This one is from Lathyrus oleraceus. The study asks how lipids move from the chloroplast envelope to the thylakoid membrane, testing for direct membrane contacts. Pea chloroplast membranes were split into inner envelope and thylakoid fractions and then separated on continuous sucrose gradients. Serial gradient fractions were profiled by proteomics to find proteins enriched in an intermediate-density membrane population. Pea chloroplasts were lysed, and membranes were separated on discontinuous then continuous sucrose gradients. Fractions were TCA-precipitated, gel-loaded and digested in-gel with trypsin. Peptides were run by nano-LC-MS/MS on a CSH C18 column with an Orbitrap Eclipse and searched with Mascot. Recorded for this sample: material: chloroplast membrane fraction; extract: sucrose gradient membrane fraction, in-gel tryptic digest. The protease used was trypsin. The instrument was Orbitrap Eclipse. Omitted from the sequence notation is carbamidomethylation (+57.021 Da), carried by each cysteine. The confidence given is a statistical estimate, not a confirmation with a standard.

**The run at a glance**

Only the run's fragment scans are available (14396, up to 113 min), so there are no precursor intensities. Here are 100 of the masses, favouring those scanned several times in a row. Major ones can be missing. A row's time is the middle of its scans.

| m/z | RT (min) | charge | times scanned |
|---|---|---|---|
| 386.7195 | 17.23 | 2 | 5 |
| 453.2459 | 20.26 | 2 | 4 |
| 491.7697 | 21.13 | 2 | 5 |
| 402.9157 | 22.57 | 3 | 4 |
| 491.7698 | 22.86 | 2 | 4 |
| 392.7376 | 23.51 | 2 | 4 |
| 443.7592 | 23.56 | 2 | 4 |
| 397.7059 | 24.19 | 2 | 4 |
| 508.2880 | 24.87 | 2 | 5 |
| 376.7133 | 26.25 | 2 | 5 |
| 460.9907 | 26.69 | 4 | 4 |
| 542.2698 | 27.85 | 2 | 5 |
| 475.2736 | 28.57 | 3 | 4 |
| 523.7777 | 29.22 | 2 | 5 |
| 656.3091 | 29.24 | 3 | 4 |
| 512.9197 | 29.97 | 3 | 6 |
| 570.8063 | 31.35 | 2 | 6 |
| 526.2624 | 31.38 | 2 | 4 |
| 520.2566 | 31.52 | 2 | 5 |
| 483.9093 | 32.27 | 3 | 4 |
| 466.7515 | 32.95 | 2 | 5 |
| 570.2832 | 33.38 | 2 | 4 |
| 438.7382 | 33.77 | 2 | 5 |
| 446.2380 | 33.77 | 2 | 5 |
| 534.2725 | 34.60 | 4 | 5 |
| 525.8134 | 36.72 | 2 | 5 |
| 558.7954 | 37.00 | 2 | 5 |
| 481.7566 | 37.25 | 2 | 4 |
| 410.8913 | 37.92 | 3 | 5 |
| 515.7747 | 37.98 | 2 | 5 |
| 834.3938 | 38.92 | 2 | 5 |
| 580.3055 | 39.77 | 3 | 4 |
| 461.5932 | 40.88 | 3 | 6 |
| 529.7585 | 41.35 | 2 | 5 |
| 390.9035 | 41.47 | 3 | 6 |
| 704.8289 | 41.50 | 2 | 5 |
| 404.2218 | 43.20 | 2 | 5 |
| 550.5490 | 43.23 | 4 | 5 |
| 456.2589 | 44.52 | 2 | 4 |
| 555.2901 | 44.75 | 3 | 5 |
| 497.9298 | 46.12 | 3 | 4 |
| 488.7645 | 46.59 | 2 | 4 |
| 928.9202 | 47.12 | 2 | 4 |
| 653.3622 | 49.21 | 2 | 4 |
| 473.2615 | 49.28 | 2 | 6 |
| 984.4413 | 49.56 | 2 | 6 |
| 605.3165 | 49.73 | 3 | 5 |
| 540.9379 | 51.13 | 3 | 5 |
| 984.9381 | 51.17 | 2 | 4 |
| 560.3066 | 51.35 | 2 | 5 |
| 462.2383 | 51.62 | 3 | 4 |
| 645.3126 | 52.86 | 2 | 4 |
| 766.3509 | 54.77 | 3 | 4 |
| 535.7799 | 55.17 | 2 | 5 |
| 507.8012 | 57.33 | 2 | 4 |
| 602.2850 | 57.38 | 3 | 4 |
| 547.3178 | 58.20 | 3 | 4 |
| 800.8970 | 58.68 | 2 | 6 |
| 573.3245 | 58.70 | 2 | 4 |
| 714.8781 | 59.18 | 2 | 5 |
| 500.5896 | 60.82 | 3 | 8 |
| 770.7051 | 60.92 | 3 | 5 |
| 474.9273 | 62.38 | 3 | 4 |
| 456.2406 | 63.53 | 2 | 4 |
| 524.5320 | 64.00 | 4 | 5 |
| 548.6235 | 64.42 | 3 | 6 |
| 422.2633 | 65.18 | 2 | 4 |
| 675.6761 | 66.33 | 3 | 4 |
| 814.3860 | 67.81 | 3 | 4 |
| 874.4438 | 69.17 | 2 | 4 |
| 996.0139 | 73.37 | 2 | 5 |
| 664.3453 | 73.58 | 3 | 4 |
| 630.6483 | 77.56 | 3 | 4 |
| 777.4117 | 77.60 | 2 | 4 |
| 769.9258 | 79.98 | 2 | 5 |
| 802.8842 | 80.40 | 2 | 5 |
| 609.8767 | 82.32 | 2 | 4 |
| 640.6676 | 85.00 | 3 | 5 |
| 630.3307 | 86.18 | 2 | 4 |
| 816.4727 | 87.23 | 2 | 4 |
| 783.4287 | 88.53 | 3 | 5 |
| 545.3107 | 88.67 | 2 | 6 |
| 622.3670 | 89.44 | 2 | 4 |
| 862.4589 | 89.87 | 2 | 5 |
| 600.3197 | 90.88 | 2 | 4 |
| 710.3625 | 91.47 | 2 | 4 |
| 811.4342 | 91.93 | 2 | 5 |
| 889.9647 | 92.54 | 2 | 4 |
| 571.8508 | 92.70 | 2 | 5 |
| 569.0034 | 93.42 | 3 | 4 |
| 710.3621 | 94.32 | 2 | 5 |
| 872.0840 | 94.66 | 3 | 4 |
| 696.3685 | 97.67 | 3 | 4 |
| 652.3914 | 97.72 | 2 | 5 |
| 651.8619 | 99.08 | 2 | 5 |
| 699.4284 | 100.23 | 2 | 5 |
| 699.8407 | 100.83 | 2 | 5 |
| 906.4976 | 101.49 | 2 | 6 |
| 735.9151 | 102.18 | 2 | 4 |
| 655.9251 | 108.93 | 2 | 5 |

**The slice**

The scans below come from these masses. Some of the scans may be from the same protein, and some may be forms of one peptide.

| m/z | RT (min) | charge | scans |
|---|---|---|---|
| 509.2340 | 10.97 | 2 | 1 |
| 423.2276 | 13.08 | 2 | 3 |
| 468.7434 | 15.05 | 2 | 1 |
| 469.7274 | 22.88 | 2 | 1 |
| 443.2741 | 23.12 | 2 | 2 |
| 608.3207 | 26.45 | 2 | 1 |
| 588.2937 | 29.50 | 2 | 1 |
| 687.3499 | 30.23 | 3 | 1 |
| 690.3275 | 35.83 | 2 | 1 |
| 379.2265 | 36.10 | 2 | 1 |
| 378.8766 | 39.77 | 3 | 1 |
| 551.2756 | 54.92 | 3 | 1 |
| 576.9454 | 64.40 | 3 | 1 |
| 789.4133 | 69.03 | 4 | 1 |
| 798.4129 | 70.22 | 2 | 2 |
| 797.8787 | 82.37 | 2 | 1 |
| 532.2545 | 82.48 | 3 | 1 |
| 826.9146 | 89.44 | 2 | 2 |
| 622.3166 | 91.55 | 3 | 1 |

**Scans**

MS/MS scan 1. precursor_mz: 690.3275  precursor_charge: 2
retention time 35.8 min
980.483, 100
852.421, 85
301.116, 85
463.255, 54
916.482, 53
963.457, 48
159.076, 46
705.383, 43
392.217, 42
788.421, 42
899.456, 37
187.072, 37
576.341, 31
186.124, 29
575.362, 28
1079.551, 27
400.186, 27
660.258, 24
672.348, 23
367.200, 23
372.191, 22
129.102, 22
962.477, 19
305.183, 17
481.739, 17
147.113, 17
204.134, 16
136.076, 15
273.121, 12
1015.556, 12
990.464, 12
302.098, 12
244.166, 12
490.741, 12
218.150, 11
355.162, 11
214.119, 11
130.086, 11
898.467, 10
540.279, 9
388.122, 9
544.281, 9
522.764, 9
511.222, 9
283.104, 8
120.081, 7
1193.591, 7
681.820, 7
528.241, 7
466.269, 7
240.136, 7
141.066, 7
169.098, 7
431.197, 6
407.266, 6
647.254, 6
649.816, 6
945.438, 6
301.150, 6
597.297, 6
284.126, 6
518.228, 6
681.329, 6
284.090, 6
Peptide: DANVQM(+15.99)EIASSAK 0.99
Fragment annotation:
147.113	y(1)
218.150	y(2)
305.183	y(3)
392.217	y(4)
463.255	y(5)
576.341	y(6)
705.383	y(7)
852.421	y(8)
980.483	y(9)
490.741	y(9)²⁺
1079.551	y(10)
540.279	y(10)²⁺
1193.591	y(11)
597.297	y(11)²⁺
187.072	b(2)
301.116	b(3)
400.186	b(4)
528.241	b(5)
129.102	y(1)-H2O
130.086	y(1)-NH3
788.421	y(8)-CH4SO
916.482	y(9)-CH4SO
962.477	y(9)-H2O
963.457	y(9)-NH3
481.739	y(9)-H2O²⁺
283.104	b(3)-H2O
284.090	b(3)-NH3
511.222	b(5)-NH3
159.076	a(2)
273.121	a(3)
372.191	a(4)
681.329	p-H2O²⁺
681.820	p-NH3²⁺
186.124	int NV-CO
214.119	int NV
518.228	int QM(+15.99)EI

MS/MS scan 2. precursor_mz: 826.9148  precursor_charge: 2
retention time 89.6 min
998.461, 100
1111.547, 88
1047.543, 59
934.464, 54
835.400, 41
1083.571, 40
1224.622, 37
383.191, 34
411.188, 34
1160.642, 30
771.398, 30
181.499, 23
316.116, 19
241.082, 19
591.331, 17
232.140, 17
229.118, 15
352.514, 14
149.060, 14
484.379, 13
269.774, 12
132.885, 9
Peptide: EEGLLLYEDM(+15.99)VLGR 0.99
Fragment annotation:
232.140	y(2)
591.331	y(5)
835.400	y(7)
998.461	y(8)
1111.547	y(9)
1224.622	y(10)
316.116	b(3)
771.398	y(7)-CH4SO
934.464	y(8)-CH4SO
1047.543	y(9)-CH4SO
241.082	b(2)-H2O
411.188	b(4)-H2O

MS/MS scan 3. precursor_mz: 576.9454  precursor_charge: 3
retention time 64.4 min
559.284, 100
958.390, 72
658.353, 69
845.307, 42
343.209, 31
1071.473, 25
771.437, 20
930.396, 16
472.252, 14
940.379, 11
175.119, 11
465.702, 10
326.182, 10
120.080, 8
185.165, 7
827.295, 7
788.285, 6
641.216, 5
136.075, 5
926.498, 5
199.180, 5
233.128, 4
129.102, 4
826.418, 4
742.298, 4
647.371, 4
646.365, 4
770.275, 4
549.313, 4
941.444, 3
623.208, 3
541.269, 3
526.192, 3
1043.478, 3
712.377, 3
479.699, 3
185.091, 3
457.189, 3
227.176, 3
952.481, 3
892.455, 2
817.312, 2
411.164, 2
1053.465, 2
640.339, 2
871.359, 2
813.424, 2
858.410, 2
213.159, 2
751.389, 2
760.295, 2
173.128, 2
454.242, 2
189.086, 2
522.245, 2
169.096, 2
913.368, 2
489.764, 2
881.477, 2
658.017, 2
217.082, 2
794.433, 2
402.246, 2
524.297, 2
Peptide: SEGHDDFGLLVSEPAR 0.99
Fragment annotation:
175.119	y(1)
343.209	y(3)
472.252	y(4)
559.284	y(5)
658.353	y(6)
771.437	y(7)
217.082	b(2)
411.164	b(4)
526.192	b(5)
641.216	b(6)
788.285	b(7)
845.307	b(8)
958.390	b(9)
479.699	b(9)²⁺
1071.473	b(10)
326.182	y(3)-NH3
454.242	y(4)-H2O
541.269	y(5)-H2O
640.339	y(6)-H2O
623.208	b(6)-H2O
770.275	b(7)-H2O
827.295	b(8)-H2O
940.379	b(9)-H2O
1053.465	b(10)-H2O
189.086	a(2)
760.295	a(7)
817.312	a(8)
930.396	a(9)
1043.478	a(10)
169.096	int PA
185.165	int LV-CO
199.180	int LL-CO
213.159	int LV
227.176	int LL
120.080	imm(F)
Further peaks fit a co-eluting peptide: DPDNYFNIR/2 at m/z 577.27, with y(3) 402.246, y(4) 549.313, y(5) 712.377, y(6) 826.418, y(7) 941.444

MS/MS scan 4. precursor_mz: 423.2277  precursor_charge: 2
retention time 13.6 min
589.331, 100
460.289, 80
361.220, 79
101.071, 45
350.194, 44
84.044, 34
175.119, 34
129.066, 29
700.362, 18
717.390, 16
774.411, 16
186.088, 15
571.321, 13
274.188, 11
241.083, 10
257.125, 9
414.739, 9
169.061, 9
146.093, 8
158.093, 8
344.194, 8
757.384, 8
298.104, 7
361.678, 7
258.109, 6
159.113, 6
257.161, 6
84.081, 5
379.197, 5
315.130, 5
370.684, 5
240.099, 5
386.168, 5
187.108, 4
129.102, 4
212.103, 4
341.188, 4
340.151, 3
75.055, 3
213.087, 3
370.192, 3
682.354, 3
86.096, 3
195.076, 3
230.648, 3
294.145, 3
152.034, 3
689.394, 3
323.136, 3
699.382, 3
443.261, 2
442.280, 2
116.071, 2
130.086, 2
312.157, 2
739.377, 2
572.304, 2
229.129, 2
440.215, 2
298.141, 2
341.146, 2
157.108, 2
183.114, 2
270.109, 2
Peptide: AGQEVSVR 0.99
Fragment annotation:
175.119	y(1)
274.188	y(2)
361.220	y(3)
460.289	y(4)
230.648	y(4)²⁺
589.331	y(5)
717.390	y(6)
774.411	y(7)
129.066	b(2)
257.125	b(3)
386.168	b(4)
157.108	y(1)-H2O
158.093	y(1)-NH3
257.161	y(2)-NH3
344.194	y(3)-NH3
442.280	y(4)-H2O
443.261	y(4)-NH3
571.321	y(5)-H2O
572.304	y(5)-NH3
699.382	y(6)-H2O
700.362	y(6)-NH3
350.194	y(6)-H2O²⁺
757.384	y(7)-NH3
379.197	y(7)-NH3²⁺
240.099	b(3)-NH3
101.071	a(2)
229.129	a(3)
159.113	int VS-CO
186.088	int GQ
187.108	int VS
258.109	int QE
315.130	int GQE
84.044	imm(E-H2O)

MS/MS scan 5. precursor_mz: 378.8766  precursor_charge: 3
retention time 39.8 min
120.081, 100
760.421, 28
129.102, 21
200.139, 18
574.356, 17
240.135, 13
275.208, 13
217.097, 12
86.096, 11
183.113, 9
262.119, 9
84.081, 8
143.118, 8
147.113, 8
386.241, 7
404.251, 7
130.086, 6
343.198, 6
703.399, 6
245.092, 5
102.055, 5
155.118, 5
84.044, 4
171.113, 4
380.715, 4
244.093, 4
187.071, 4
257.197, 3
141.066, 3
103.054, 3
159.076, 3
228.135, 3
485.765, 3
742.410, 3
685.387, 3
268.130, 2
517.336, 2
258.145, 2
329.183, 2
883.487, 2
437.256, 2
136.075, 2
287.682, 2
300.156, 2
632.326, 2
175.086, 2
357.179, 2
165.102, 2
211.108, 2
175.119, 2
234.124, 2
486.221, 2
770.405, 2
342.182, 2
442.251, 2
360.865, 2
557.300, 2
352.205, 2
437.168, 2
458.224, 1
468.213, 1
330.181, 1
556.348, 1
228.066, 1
Peptide: FNLGEGLEKK 0.99
Fragment annotation:
147.113	y(1)
275.208	y(2)
404.251	y(3)
517.336	y(4)
574.356	y(5)
287.682	y(5)²⁺
703.399	y(6)
352.205	y(6)²⁺
760.421	y(7)
380.715	y(7)²⁺
437.256	y(8)²⁺
262.119	b(2)
129.102	y(1)-H2O
130.086	y(1)-NH3
257.197	y(2)-H2O
386.241	y(3)-H2O
556.348	y(5)-H2O
685.387	y(6)-H2O
343.198	y(6)-H2O²⁺
742.410	y(7)-H2O
485.765	y(9)-NH3²⁺
245.092	b(2)-NH3
234.124	a(2)
143.118	int LG-CO
159.076	int GE-CO
171.113	int LG
187.071	int GE
200.139	int NL-CO
228.135	int NL
240.135	int EK-H2O
244.093	int GEG
258.145	int EK
300.156	int LGE
357.179	int LGEG
84.044	imm(E-H2O)
84.081	imm(K-NH3)
86.096	imm(L/I)
102.055	imm(E)
120.081	imm(F)

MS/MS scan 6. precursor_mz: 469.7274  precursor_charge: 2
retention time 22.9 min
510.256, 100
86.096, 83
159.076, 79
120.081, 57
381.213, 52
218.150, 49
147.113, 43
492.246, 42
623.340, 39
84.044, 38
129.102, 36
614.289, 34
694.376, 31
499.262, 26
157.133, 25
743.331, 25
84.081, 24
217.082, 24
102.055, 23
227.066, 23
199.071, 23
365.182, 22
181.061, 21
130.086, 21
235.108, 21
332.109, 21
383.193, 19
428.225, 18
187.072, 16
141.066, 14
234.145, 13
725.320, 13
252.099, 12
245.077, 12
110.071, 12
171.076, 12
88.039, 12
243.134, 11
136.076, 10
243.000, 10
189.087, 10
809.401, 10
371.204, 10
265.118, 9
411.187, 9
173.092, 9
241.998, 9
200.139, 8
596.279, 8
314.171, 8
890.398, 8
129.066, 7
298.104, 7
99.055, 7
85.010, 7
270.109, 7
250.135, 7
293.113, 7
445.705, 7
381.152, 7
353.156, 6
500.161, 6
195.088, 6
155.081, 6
Peptide: EDAIEYAK 0.99
Fragment annotation:
147.113	y(1)
218.150	y(2)
381.213	y(3)
510.256	y(4)
623.340	y(5)
694.376	y(6)
809.401	y(7)
245.077	b(2)
129.102	y(1)-H2O
130.086	y(1)-NH3
200.139	y(2)-H2O
492.246	y(4)-H2O
227.066	b(2)-H2O
298.104	b(3)-H2O
411.187	b(4)-H2O
102.055	a(1)
217.082	a(2)
235.108	int YA
243.134	int IE
265.118	int EY-CO
293.113	int EY
314.171	int AIE
84.044	imm(E-H2O)
84.081	imm(K-NH3)
86.096	imm(L/I)
88.039	imm(D)
136.076	imm(Y)
Further peaks fit a co-eluting peptide: DATDDFEDAGHSK/3 at m/z 469.86, with b(2) 187.072, y(2) 234.145, y(3) 371.204, y(4) 428.225, y(5) 499.262, y(6) 614.289, y(7) 743.331, y(8) 890.398

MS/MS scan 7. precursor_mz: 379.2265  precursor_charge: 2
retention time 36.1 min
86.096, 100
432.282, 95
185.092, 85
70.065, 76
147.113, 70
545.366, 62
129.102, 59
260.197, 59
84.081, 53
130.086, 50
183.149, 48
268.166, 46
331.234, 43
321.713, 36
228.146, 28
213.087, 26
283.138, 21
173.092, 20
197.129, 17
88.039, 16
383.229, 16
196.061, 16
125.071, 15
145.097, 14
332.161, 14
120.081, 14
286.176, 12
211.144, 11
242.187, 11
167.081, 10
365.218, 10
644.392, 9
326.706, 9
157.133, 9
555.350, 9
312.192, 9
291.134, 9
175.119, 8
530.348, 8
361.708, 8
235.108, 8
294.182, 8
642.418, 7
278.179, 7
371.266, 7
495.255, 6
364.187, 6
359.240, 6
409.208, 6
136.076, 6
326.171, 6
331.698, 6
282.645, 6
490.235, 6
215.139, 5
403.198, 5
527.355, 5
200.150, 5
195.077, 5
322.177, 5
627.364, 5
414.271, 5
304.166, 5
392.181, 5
Peptide: DPITALK 0.99
Fragment annotation:
147.113	y(1)
260.197	y(2)
331.234	y(3)
432.282	y(4)
545.366	y(5)
642.418	y(6)
321.713	y(6)²⁺
213.087	b(2)
326.171	b(3)
129.102	y(1)-H2O
130.086	y(1)-NH3
242.187	y(2)-H2O
414.271	y(4)-H2O
527.355	y(5)-H2O
195.077	b(2)-H2O
409.208	b(4)-H2O
88.039	a(1)
185.092	a(2)
145.097	int TA-CO
173.092	int TA
183.149	int PI-CO
197.129	int IT-H2O
211.144	int PI
215.139	int IT
268.166	int ITA-H2O
286.176	int ITA
294.182	int PIT-H2O
312.192	int PIT
383.229	int PITA
70.065	imm(P)
84.081	imm(K-NH3)
86.096	imm(L/I)

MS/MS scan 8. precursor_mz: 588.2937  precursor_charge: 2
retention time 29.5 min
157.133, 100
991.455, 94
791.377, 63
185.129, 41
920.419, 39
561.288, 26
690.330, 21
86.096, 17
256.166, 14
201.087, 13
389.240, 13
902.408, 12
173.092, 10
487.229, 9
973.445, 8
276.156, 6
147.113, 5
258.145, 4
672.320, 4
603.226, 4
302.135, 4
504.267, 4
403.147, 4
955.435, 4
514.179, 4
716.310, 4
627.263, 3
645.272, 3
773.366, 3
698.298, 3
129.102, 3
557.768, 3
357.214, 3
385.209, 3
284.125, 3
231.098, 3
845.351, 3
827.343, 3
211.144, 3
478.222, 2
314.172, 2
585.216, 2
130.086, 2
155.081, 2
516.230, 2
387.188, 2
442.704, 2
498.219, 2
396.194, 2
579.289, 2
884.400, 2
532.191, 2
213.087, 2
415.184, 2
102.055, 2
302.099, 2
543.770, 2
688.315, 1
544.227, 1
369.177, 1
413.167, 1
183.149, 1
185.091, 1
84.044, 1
Peptide: ALAETEGDLEK 0.99
Fragment annotation:
147.113	y(1)
276.156	y(2)
389.240	y(3)
504.267	y(4)
561.288	y(5)
690.330	y(6)
791.377	y(7)
396.194	y(7)²⁺
920.419	y(8)
991.455	y(9)
185.129	b(2)
256.166	b(3)
385.209	b(4)
672.320	b(7)
129.102	y(1)-H2O
130.086	y(1)-NH3
258.145	y(2)-H2O
773.366	y(7)-H2O
387.188	y(7)-H2O²⁺
902.408	y(8)-H2O
973.445	y(9)-H2O
487.229	y(9)-H2O²⁺
543.770	y(10)-H2O²⁺
157.133	a(2)
357.214	a(4)
579.289	p-H2O²⁺
173.092	int AE-CO
201.087	int AE
213.087	int ET-H2O
231.098	int ET
284.125	int AET-H2O
302.099	int EGD
302.135	int AET
314.172	int LAE
403.147	int TEGD
415.184	int EGDL
84.044	imm(E-H2O)
86.096	imm(L/I)
102.055	imm(E)

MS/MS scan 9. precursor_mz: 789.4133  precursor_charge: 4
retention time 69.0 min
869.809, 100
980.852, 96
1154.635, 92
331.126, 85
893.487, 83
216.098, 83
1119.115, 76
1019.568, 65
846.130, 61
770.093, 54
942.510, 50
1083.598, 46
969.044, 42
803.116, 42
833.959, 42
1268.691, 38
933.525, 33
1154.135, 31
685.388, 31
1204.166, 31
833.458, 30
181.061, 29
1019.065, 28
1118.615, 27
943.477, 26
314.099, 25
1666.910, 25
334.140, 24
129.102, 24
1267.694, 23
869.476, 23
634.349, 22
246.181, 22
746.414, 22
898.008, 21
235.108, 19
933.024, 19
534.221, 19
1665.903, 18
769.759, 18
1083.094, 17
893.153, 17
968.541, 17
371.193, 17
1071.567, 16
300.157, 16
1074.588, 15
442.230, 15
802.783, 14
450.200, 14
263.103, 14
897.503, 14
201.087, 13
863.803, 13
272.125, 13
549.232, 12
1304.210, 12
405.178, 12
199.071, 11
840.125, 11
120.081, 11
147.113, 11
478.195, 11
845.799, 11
Peptide: SQDFAAEVAAQTAAKPVTTPVKEEPAAAEVK 0.99
Fragment annotation:
147.113	y(1)
246.181	y(2)
685.388	y(7)
943.477	y(9)
1071.567	y(10)
1267.694	y(12)
634.349	y(12)²⁺
1665.903	y(16)
833.458	y(16)²⁺
897.503	y(17)²⁺
933.024	y(18)²⁺
968.541	y(19)²⁺
1019.065	y(20)²⁺
1083.094	y(21)²⁺
1118.615	y(22)²⁺
1154.135	y(23)²⁺
769.759	y(23)³⁺
802.783	y(24)³⁺
845.799	y(25)³⁺
869.476	y(26)³⁺
893.153	y(27)³⁺
216.098	b(2)
331.126	b(3)
478.195	b(4)
549.232	b(5)
129.102	y(1)-H2O
1074.588	y(21)-NH3²⁺
199.071	b(2)-NH3
314.099	b(3)-NH3
450.200	a(4)
272.125	int AAE
300.157	int AEV
334.140	int DFA
371.193	int AAEV
405.178	int DFAA
120.081	imm(F)
833.959	y(16)²⁺+i
898.008	y(17)²⁺+i
933.525	y(18)²⁺+i
1019.568	y(20)²⁺+i
1666.910	y(16)+i

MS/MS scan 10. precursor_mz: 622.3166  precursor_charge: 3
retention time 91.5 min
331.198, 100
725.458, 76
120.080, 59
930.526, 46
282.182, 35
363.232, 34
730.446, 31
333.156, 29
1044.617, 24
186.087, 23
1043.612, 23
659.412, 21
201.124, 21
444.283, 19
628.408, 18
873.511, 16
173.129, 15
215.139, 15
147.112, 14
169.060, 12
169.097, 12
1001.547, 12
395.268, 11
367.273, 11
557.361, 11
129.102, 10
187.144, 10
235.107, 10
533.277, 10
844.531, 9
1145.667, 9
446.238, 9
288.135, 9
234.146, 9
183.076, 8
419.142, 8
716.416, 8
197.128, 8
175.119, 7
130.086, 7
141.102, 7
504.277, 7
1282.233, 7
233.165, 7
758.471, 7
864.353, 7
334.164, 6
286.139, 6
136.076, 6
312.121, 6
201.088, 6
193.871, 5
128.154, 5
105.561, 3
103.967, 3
Peptide: ANFLSSEDFEPALIPSK 0.99
Fragment annotation:
147.112	y(1)
234.146	y(2)
331.198	y(3)
444.283	y(4)
557.361	y(5)
628.408	y(6)
725.458	y(7)
363.232	y(7)²⁺
186.087	b(2)
333.156	b(3)
446.238	b(4)
533.277	b(5)
129.102	y(1)-H2O
130.086	y(1)-NH3
169.060	b(2)-NH3
141.102	int PA-CO
169.097	int PA
173.129	int LS-CO
201.124	int LS
282.182	int PAL
395.268	int PALI
419.142	int SSED
120.080	imm(F)

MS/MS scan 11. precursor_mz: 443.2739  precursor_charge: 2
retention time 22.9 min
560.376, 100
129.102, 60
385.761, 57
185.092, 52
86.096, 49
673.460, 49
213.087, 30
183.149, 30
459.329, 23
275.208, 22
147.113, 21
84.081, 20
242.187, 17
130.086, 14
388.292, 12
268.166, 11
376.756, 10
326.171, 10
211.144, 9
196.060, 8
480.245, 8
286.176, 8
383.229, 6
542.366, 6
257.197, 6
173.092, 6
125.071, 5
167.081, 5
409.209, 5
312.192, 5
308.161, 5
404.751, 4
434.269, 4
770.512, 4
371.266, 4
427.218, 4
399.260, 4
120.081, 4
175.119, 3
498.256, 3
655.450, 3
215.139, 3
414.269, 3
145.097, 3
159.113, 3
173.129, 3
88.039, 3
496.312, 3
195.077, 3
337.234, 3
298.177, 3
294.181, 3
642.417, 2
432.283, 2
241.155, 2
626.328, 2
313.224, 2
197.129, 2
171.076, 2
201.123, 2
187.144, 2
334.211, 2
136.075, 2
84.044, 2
Relative to scan 7, this peptide measures about 128.09 Da heavier. Shared peaks include that scan's b(2), b(3) and y(1). Moved by the same mass: scan 7's y(2) to 388.292 (y(3) here), y(3) to 459.329 (y(4) here), y(4) to 560.376 (y(5) here), y(5) to 673.460 (y(6) here), y(6) to 770.512 (y(7) here).
Peptide: DPITALKK 0.99
Fragment annotation:
147.113	y(1)
275.208	y(2)
388.292	y(3)
459.329	y(4)
560.376	y(5)
673.460	y(6)
337.234	y(6)²⁺
770.512	y(7)
385.761	y(7)²⁺
213.087	b(2)
326.171	b(3)
427.218	b(4)
498.256	b(5)
129.102	y(1)-H2O
130.086	y(1)-NH3
257.197	y(2)-H2O
371.266	y(3)-NH3
542.366	y(5)-H2O
655.450	y(6)-H2O
376.756	y(7)-H2O²⁺
195.077	b(2)-H2O
308.161	b(3)-H2O
409.209	b(4)-H2O
480.245	b(5)-H2O
88.039	a(1)
185.092	a(2)
298.177	a(3)
434.269	p-H2O²⁺
145.097	int TA-CO
173.092	int TA
183.149	int PI-CO
187.144	int IT-CO
197.129	int IT-H2O
211.144	int PI
215.139	int IT
242.187	int LK
268.166	int ITA-H2O
286.176	int ITA
294.181	int PIT-H2O
312.192	int PIT
313.224	int ALK
383.229	int PITA
399.260	int ITAL
414.269	int TALK
496.312	int PITAL
84.081	imm(K-NH3)
86.096	imm(L/I)

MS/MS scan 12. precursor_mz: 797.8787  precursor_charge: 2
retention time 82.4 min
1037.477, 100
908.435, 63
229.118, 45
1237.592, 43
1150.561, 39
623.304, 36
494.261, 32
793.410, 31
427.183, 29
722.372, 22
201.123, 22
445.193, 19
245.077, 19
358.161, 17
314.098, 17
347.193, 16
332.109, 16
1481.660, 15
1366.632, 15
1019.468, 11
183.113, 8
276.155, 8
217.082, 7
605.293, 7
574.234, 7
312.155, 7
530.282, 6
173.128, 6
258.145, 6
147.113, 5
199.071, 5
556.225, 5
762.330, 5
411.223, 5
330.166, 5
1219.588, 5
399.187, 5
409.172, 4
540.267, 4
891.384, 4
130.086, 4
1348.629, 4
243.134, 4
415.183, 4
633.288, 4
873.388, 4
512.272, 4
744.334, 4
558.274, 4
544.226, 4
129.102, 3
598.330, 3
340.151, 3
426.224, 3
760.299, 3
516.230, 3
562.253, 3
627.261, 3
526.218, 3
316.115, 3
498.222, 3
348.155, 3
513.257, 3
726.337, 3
Peptide: IDESLEDAVEFAEK 0.99
Fragment annotation:
147.113	y(1)
276.155	y(2)
347.193	y(3)
494.261	y(4)
623.304	y(5)
722.372	y(6)
793.410	y(7)
908.435	y(8)
1037.477	y(9)
1150.561	y(10)
1237.592	y(11)
1366.632	y(12)
1481.660	y(13)
229.118	b(2)
358.161	b(3)
445.193	b(4)
558.274	b(5)
873.388	b(8)
129.102	y(1)-H2O
130.086	y(1)-NH3
258.145	y(2)-H2O
605.293	y(5)-H2O
1019.468	y(9)-H2O
1219.588	y(11)-H2O
1348.629	y(12)-H2O
340.151	b(3)-H2O
427.183	b(4)-H2O
540.267	b(5)-H2O
201.123	a(2)
330.166	a(3)
530.282	a(5)
199.071	int ES-H2O
217.082	int ES
243.134	int LE
245.077	int DE
314.098	int DES-H2O
316.115	int EDA
332.109	int DES
348.155	int EFA
415.183	int EDAV

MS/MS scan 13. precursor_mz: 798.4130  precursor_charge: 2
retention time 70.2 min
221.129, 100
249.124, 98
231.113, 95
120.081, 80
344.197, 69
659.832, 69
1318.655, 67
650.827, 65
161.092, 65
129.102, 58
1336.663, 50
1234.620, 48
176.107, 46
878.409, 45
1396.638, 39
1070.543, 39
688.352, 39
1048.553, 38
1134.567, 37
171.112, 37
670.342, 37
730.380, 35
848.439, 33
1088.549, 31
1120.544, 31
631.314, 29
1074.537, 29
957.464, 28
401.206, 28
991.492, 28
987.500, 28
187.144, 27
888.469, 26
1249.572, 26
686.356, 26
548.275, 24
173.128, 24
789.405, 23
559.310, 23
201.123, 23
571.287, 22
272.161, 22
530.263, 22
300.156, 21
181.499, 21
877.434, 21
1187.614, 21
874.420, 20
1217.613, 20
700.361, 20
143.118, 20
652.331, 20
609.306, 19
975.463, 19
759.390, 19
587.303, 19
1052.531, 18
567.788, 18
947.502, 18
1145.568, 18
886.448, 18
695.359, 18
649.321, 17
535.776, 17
Peptide: FTLGETVEKETTVAA 0.99
Fragment annotation:
161.092	y(2)
848.439	y(8)
947.502	y(9)
1048.553	y(10)
1234.620	y(12)
249.124	b(2)
548.275	b(5)
649.321	b(6)
877.434	b(8)
1134.567	b(10)
567.788	b(10)²⁺
1336.663	b(12)
231.113	b(2)-H2O
344.197	b(3)-H2O
530.263	b(5)-H2O
631.314	b(6)-H2O
730.380	b(7)-H2O
1217.613	b(11)-H2O
609.306	b(11)-H2O²⁺
1318.655	b(12)-H2O
659.832	b(12)-H2O²⁺
221.129	a(2)
789.405	p-H2O²⁺
143.118	int LG-CO
171.112	int LG
173.128	int TV-CO
201.123	int TV
272.161	int TLG
300.156	int LGE
401.206	int TLGE
120.081	imm(F)

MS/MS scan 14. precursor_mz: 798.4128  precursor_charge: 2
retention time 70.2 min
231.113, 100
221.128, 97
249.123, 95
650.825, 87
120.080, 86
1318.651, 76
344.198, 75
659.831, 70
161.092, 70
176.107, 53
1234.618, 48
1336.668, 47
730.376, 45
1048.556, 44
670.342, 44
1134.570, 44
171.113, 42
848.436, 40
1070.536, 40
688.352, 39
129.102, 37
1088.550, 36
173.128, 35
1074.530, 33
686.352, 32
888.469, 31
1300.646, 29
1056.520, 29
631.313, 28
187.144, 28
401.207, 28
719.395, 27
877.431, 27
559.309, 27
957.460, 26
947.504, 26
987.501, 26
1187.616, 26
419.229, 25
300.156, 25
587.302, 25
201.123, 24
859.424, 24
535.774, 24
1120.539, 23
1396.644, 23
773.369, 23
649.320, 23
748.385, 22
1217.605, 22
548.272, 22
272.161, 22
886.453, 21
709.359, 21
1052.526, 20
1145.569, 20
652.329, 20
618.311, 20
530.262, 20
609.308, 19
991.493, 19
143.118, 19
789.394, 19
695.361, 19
The same precursor as scan 13 and at about the same time. Recurring here: scan 13's b(8), b(10), b(12), y(2), y(8), y(9), y(10) and y(12).
Peptide: FTLGETVEKETTVAA 0.99
Fragment annotation:
161.092	y(2)
719.395	y(7)
848.436	y(8)
947.504	y(9)
1048.556	y(10)
1234.618	y(12)
249.123	b(2)
419.229	b(4)
548.272	b(5)
649.320	b(6)
748.385	b(7)
877.431	b(8)
1134.570	b(10)
618.311	b(11)²⁺
1336.668	b(12)
231.113	b(2)-H2O
344.198	b(3)-H2O
530.262	b(5)-H2O
631.313	b(6)-H2O
730.376	b(7)-H2O
859.424	b(8)-H2O
1217.605	b(11)-H2O
609.308	b(11)-H2O²⁺
1318.651	b(12)-H2O
659.831	b(12)-H2O²⁺
709.359	b(13)-H2O²⁺
221.128	a(2)
143.118	int LG-CO
171.113	int LG
173.128	int TV-CO
201.123	int TV
272.161	int TLG
300.156	int LGE
401.207	int TLGE
120.080	imm(F)

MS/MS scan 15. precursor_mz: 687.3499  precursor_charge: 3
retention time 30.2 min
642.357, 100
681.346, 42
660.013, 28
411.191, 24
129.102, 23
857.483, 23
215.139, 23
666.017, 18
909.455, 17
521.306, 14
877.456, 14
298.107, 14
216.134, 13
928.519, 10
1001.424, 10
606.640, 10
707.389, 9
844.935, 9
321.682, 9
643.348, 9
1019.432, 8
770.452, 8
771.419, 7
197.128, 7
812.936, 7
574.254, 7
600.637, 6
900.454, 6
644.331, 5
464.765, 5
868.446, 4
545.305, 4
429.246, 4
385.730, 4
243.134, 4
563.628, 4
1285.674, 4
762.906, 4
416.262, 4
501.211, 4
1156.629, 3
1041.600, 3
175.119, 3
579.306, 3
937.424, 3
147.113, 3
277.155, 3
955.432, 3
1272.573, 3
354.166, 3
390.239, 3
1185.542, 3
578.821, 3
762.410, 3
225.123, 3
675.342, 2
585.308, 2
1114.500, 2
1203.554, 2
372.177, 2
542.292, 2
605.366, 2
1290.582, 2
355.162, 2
Peptide: EIEM(+15.99)QKEDLASKPEQIR 0.99
Fragment annotation:
175.119	y(1)
416.262	y(3)
545.305	y(4)
642.357	y(5)
321.682	y(5)²⁺
770.452	y(6)
385.730	y(6)²⁺
857.483	y(7)
429.246	y(7)²⁺
928.519	y(8)
464.765	y(8)²⁺
1041.600	y(9)
521.306	y(9)²⁺
1156.629	y(10)
578.821	y(10)²⁺
1285.674	y(11)
707.389	y(12)²⁺
771.419	y(13)²⁺
844.935	y(14)²⁺
563.628	y(14)³⁺
909.455	y(15)²⁺
606.640	y(15)³⁺
644.331	y(16)³⁺
243.134	b(2)
372.177	b(3)
1019.432	b(8)
1203.554	b(10)
1290.582	b(11)
762.410	y(13)-H2O²⁺
762.906	y(13)-NH3²⁺
812.936	y(14)-CH4SO²⁺
877.456	y(15)-CH4SO²⁺
900.454	y(15)-H2O²⁺
225.123	b(2)-H2O
354.166	b(3)-H2O
955.432	b(8)-CH4SO
1001.424	b(8)-H2O
1114.500	b(9)-H2O
1185.542	b(10)-H2O
1272.573	b(11)-H2O
215.139	a(2)
666.017	p-CH4SO³⁺
681.346	p-H2O³⁺
216.134	int SK
355.162	int PEQ

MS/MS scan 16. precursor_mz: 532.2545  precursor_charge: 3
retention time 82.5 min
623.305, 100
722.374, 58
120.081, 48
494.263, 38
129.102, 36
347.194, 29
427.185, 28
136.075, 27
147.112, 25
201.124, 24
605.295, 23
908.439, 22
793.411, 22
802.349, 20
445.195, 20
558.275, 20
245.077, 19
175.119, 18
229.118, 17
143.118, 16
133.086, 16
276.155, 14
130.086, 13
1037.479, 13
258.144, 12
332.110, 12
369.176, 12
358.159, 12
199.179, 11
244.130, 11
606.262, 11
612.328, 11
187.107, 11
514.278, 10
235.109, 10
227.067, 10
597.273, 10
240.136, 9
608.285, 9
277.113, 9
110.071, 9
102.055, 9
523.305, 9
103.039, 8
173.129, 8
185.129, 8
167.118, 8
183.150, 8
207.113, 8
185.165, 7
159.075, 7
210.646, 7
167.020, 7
Same neutral mass as scan 12, at another charge and at about the same time. The peaks in common include that scan's y(2), y(3), y(4), y(5), y(6), y(7), y(8) and y(9).
Peptide: IDESLEDAVEFAEK 0.99
Fragment annotation:
147.112	y(1)
276.155	y(2)
347.194	y(3)
494.263	y(4)
623.305	y(5)
722.374	y(6)
793.411	y(7)
908.439	y(8)
1037.479	y(9)
229.118	b(2)
358.159	b(3)
445.195	b(4)
558.275	b(5)
802.349	b(7)
129.102	y(1)-H2O
130.086	y(1)-NH3
258.144	y(2)-H2O
605.295	y(5)-H2O
427.185	b(4)-H2O
201.124	a(2)
227.067	int DE-H2O
245.077	int DE
332.110	int DES
102.055	imm(E)
120.081	imm(F)

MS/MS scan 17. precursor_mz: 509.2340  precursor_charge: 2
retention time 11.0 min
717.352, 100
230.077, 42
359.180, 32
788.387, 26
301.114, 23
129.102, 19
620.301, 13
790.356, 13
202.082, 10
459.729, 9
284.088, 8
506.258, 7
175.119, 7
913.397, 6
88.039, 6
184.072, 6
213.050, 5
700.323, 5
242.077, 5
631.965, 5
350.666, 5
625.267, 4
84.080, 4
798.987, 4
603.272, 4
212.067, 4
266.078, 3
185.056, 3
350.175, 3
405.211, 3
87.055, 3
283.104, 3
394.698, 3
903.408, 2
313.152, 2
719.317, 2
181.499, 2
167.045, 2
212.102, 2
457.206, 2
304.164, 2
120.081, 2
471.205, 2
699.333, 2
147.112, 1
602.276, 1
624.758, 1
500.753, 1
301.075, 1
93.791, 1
Peptide: NDAPNTTER 0.99
Fragment annotation:
175.119	y(1)
304.164	y(2)
405.211	y(3)
506.258	y(4)
620.301	y(5)
717.352	y(6)
359.180	y(6)²⁺
788.387	y(7)
394.698	y(7)²⁺
903.408	y(8)
230.077	b(2)
301.114	b(3)
603.272	y(5)-NH3
700.323	y(6)-NH3
350.175	y(6)-H2O²⁺
350.666	y(6)-NH3²⁺
212.067	b(2)-H2O
213.050	b(2)-NH3
283.104	b(3)-H2O
284.088	b(3)-NH3
87.055	a(1)
202.082	a(2)
212.102	int PN
313.152	int PNT
88.039	imm(D)

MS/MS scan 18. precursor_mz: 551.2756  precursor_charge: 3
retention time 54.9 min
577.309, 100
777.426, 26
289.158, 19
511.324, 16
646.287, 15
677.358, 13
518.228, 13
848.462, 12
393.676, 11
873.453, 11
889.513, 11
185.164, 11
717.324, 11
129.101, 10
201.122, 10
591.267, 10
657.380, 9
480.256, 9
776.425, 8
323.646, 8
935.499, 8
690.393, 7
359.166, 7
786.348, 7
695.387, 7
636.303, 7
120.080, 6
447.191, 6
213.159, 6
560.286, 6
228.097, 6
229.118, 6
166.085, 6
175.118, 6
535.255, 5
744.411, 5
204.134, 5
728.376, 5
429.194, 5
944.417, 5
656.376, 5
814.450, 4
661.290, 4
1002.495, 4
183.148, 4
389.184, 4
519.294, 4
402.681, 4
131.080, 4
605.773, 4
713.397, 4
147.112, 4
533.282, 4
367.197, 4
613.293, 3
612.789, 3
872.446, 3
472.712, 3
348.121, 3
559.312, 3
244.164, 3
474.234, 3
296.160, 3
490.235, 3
Peptide: VM(+15.99)EAAQASASLPGTFR 0.99
Fragment annotation:
175.118	y(1)
480.256	y(4)
577.309	y(5)
289.158	y(5)²⁺
690.393	y(6)
777.426	y(7)
848.462	y(8)
935.499	y(9)
447.191	b(4)
518.228	b(5)
646.287	b(6)
717.324	b(7)
560.286	y(5)-NH3
786.348	b(8)-H2O
944.417	b(10)-H2O
490.235	a(5)
201.122	int SL
348.121	int M(+15.99)EA
120.080	imm(F)

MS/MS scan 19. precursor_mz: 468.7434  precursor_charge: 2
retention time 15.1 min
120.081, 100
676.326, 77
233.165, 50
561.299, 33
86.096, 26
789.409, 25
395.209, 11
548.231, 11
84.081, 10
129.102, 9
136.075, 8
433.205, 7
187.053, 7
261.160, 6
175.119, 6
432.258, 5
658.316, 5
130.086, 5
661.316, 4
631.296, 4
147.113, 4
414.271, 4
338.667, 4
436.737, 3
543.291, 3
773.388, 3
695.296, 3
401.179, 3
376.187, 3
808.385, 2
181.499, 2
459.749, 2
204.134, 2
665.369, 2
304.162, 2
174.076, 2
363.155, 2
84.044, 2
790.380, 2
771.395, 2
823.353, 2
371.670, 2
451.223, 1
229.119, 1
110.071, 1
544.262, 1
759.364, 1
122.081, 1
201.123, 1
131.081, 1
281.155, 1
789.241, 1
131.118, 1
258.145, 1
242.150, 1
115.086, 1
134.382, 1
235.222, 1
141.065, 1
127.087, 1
Peptide: FLDEREK 0.98
Fragment annotation:
147.113	y(1)
432.258	y(3)
561.299	y(4)
281.155	y(4)²⁺
676.326	y(5)
338.667	y(5)²⁺
789.409	y(6)
395.209	y(6)²⁺
261.160	b(2)
376.187	b(3)
790.380	b(6)
129.102	y(1)-H2O
130.086	y(1)-NH3
258.145	y(2)-H2O
543.291	y(4)-H2O
658.316	y(5)-H2O
771.395	y(6)-H2O
233.165	a(2)
201.123	int LD-CO
229.119	int LD
401.179	int DER
84.044	imm(E-H2O)
84.081	imm(K-NH3)
86.096	imm(L/I)
120.081	imm(F)

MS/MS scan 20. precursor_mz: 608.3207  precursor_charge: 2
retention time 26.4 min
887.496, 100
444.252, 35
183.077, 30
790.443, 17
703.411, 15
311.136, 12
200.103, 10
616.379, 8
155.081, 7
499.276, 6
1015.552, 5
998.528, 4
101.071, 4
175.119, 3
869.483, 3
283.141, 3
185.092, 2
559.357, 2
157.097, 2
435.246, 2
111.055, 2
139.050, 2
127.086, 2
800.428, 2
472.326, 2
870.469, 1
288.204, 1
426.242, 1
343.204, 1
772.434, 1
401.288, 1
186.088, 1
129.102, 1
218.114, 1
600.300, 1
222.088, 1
Peptide: no peptide assigned

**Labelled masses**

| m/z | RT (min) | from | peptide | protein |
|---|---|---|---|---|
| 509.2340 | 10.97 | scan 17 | NDAPNTTER | EFTS |
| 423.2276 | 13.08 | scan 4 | AGQEVSVR | EFTS |
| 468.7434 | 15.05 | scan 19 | FLDEREK | EFTS |
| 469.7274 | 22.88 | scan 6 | EDAIEYAK | argininosuccinate synthase (A0A9D4XBQ5) |
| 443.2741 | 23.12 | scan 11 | DPITALKK | Pyruvate dehydrogenase E1 component subunit alpha (A0A9D4XLG9) |
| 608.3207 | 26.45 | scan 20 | unlabelled | - |
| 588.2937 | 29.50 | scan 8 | ALAETEGDLEK | EFTS |
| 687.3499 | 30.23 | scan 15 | EIEM(+15.99)QKEDLASKPEQIR | EFTS |
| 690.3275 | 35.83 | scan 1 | DANVQM(+15.99)EIASSAK | AIG1-type G domain-containing protein (A0A9D4WKN5) |
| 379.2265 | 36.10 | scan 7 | DPITALK | Pyruvate dehydrogenase E1 component subunit alpha (A0A9D4XLG9) |
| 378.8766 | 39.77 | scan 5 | FNLGEGLEKK | EFTS |
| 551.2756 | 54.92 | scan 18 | VM(+15.99)EAAQASASLPGTFR | Variant 2 (A0A9D4W1M5) |
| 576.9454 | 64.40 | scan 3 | SEGHDDFGLLVSEPAR | Calnexin homolog (O82709) |
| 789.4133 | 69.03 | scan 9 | SQDFAAEVAAQTAAKPVTTPVKEEPAAAEVK | EFTS |
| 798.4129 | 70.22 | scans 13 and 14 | FTLGETVEKETTVAA | EFTS |
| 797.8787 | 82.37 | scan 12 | IDESLEDAVEFAEK | Pyruvate dehydrogenase E1 component subunit alpha (A0A9D4XLG9) |
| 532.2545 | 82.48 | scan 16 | IDESLEDAVEFAEK | Pyruvate dehydrogenase E1 component subunit alpha (A0A9D4XLG9) |
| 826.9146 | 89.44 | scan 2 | EEGLLLYEDM(+15.99)VLGR | Pyruvate dehydrogenase E1 component subunit alpha (A0A9D4XLG9) |
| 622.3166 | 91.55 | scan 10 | ANFLSSEDFEPALIPSK | Calnexin homolog (O82709) |

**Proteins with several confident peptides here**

- Scans 2, 7, 11, 12 and 16: 4 peptides of Pyruvate dehydrogenase E1 component subunit alpha (KIW84_045578, A0A9D4XLG9). These scans cover residues 86-99, 351-358 and 378-391 of its 433 residues.
- Scans 3 and 10: 2 peptides of Calnexin homolog (O82709). These scans cover residues 70-85 and 215-231 of its 551 residues.
- Scans 4, 5, 8, 9, 13, 14, 15, 17 and 19: 8 peptides of Elongation factor Ts, mitochondrial (EFTS, A0A9D4YQ80). These scans cover residues 223-231, 301-308, 360-366, 720-736, 789-829, 862-872 and 1030-1044 of its 1044 residues.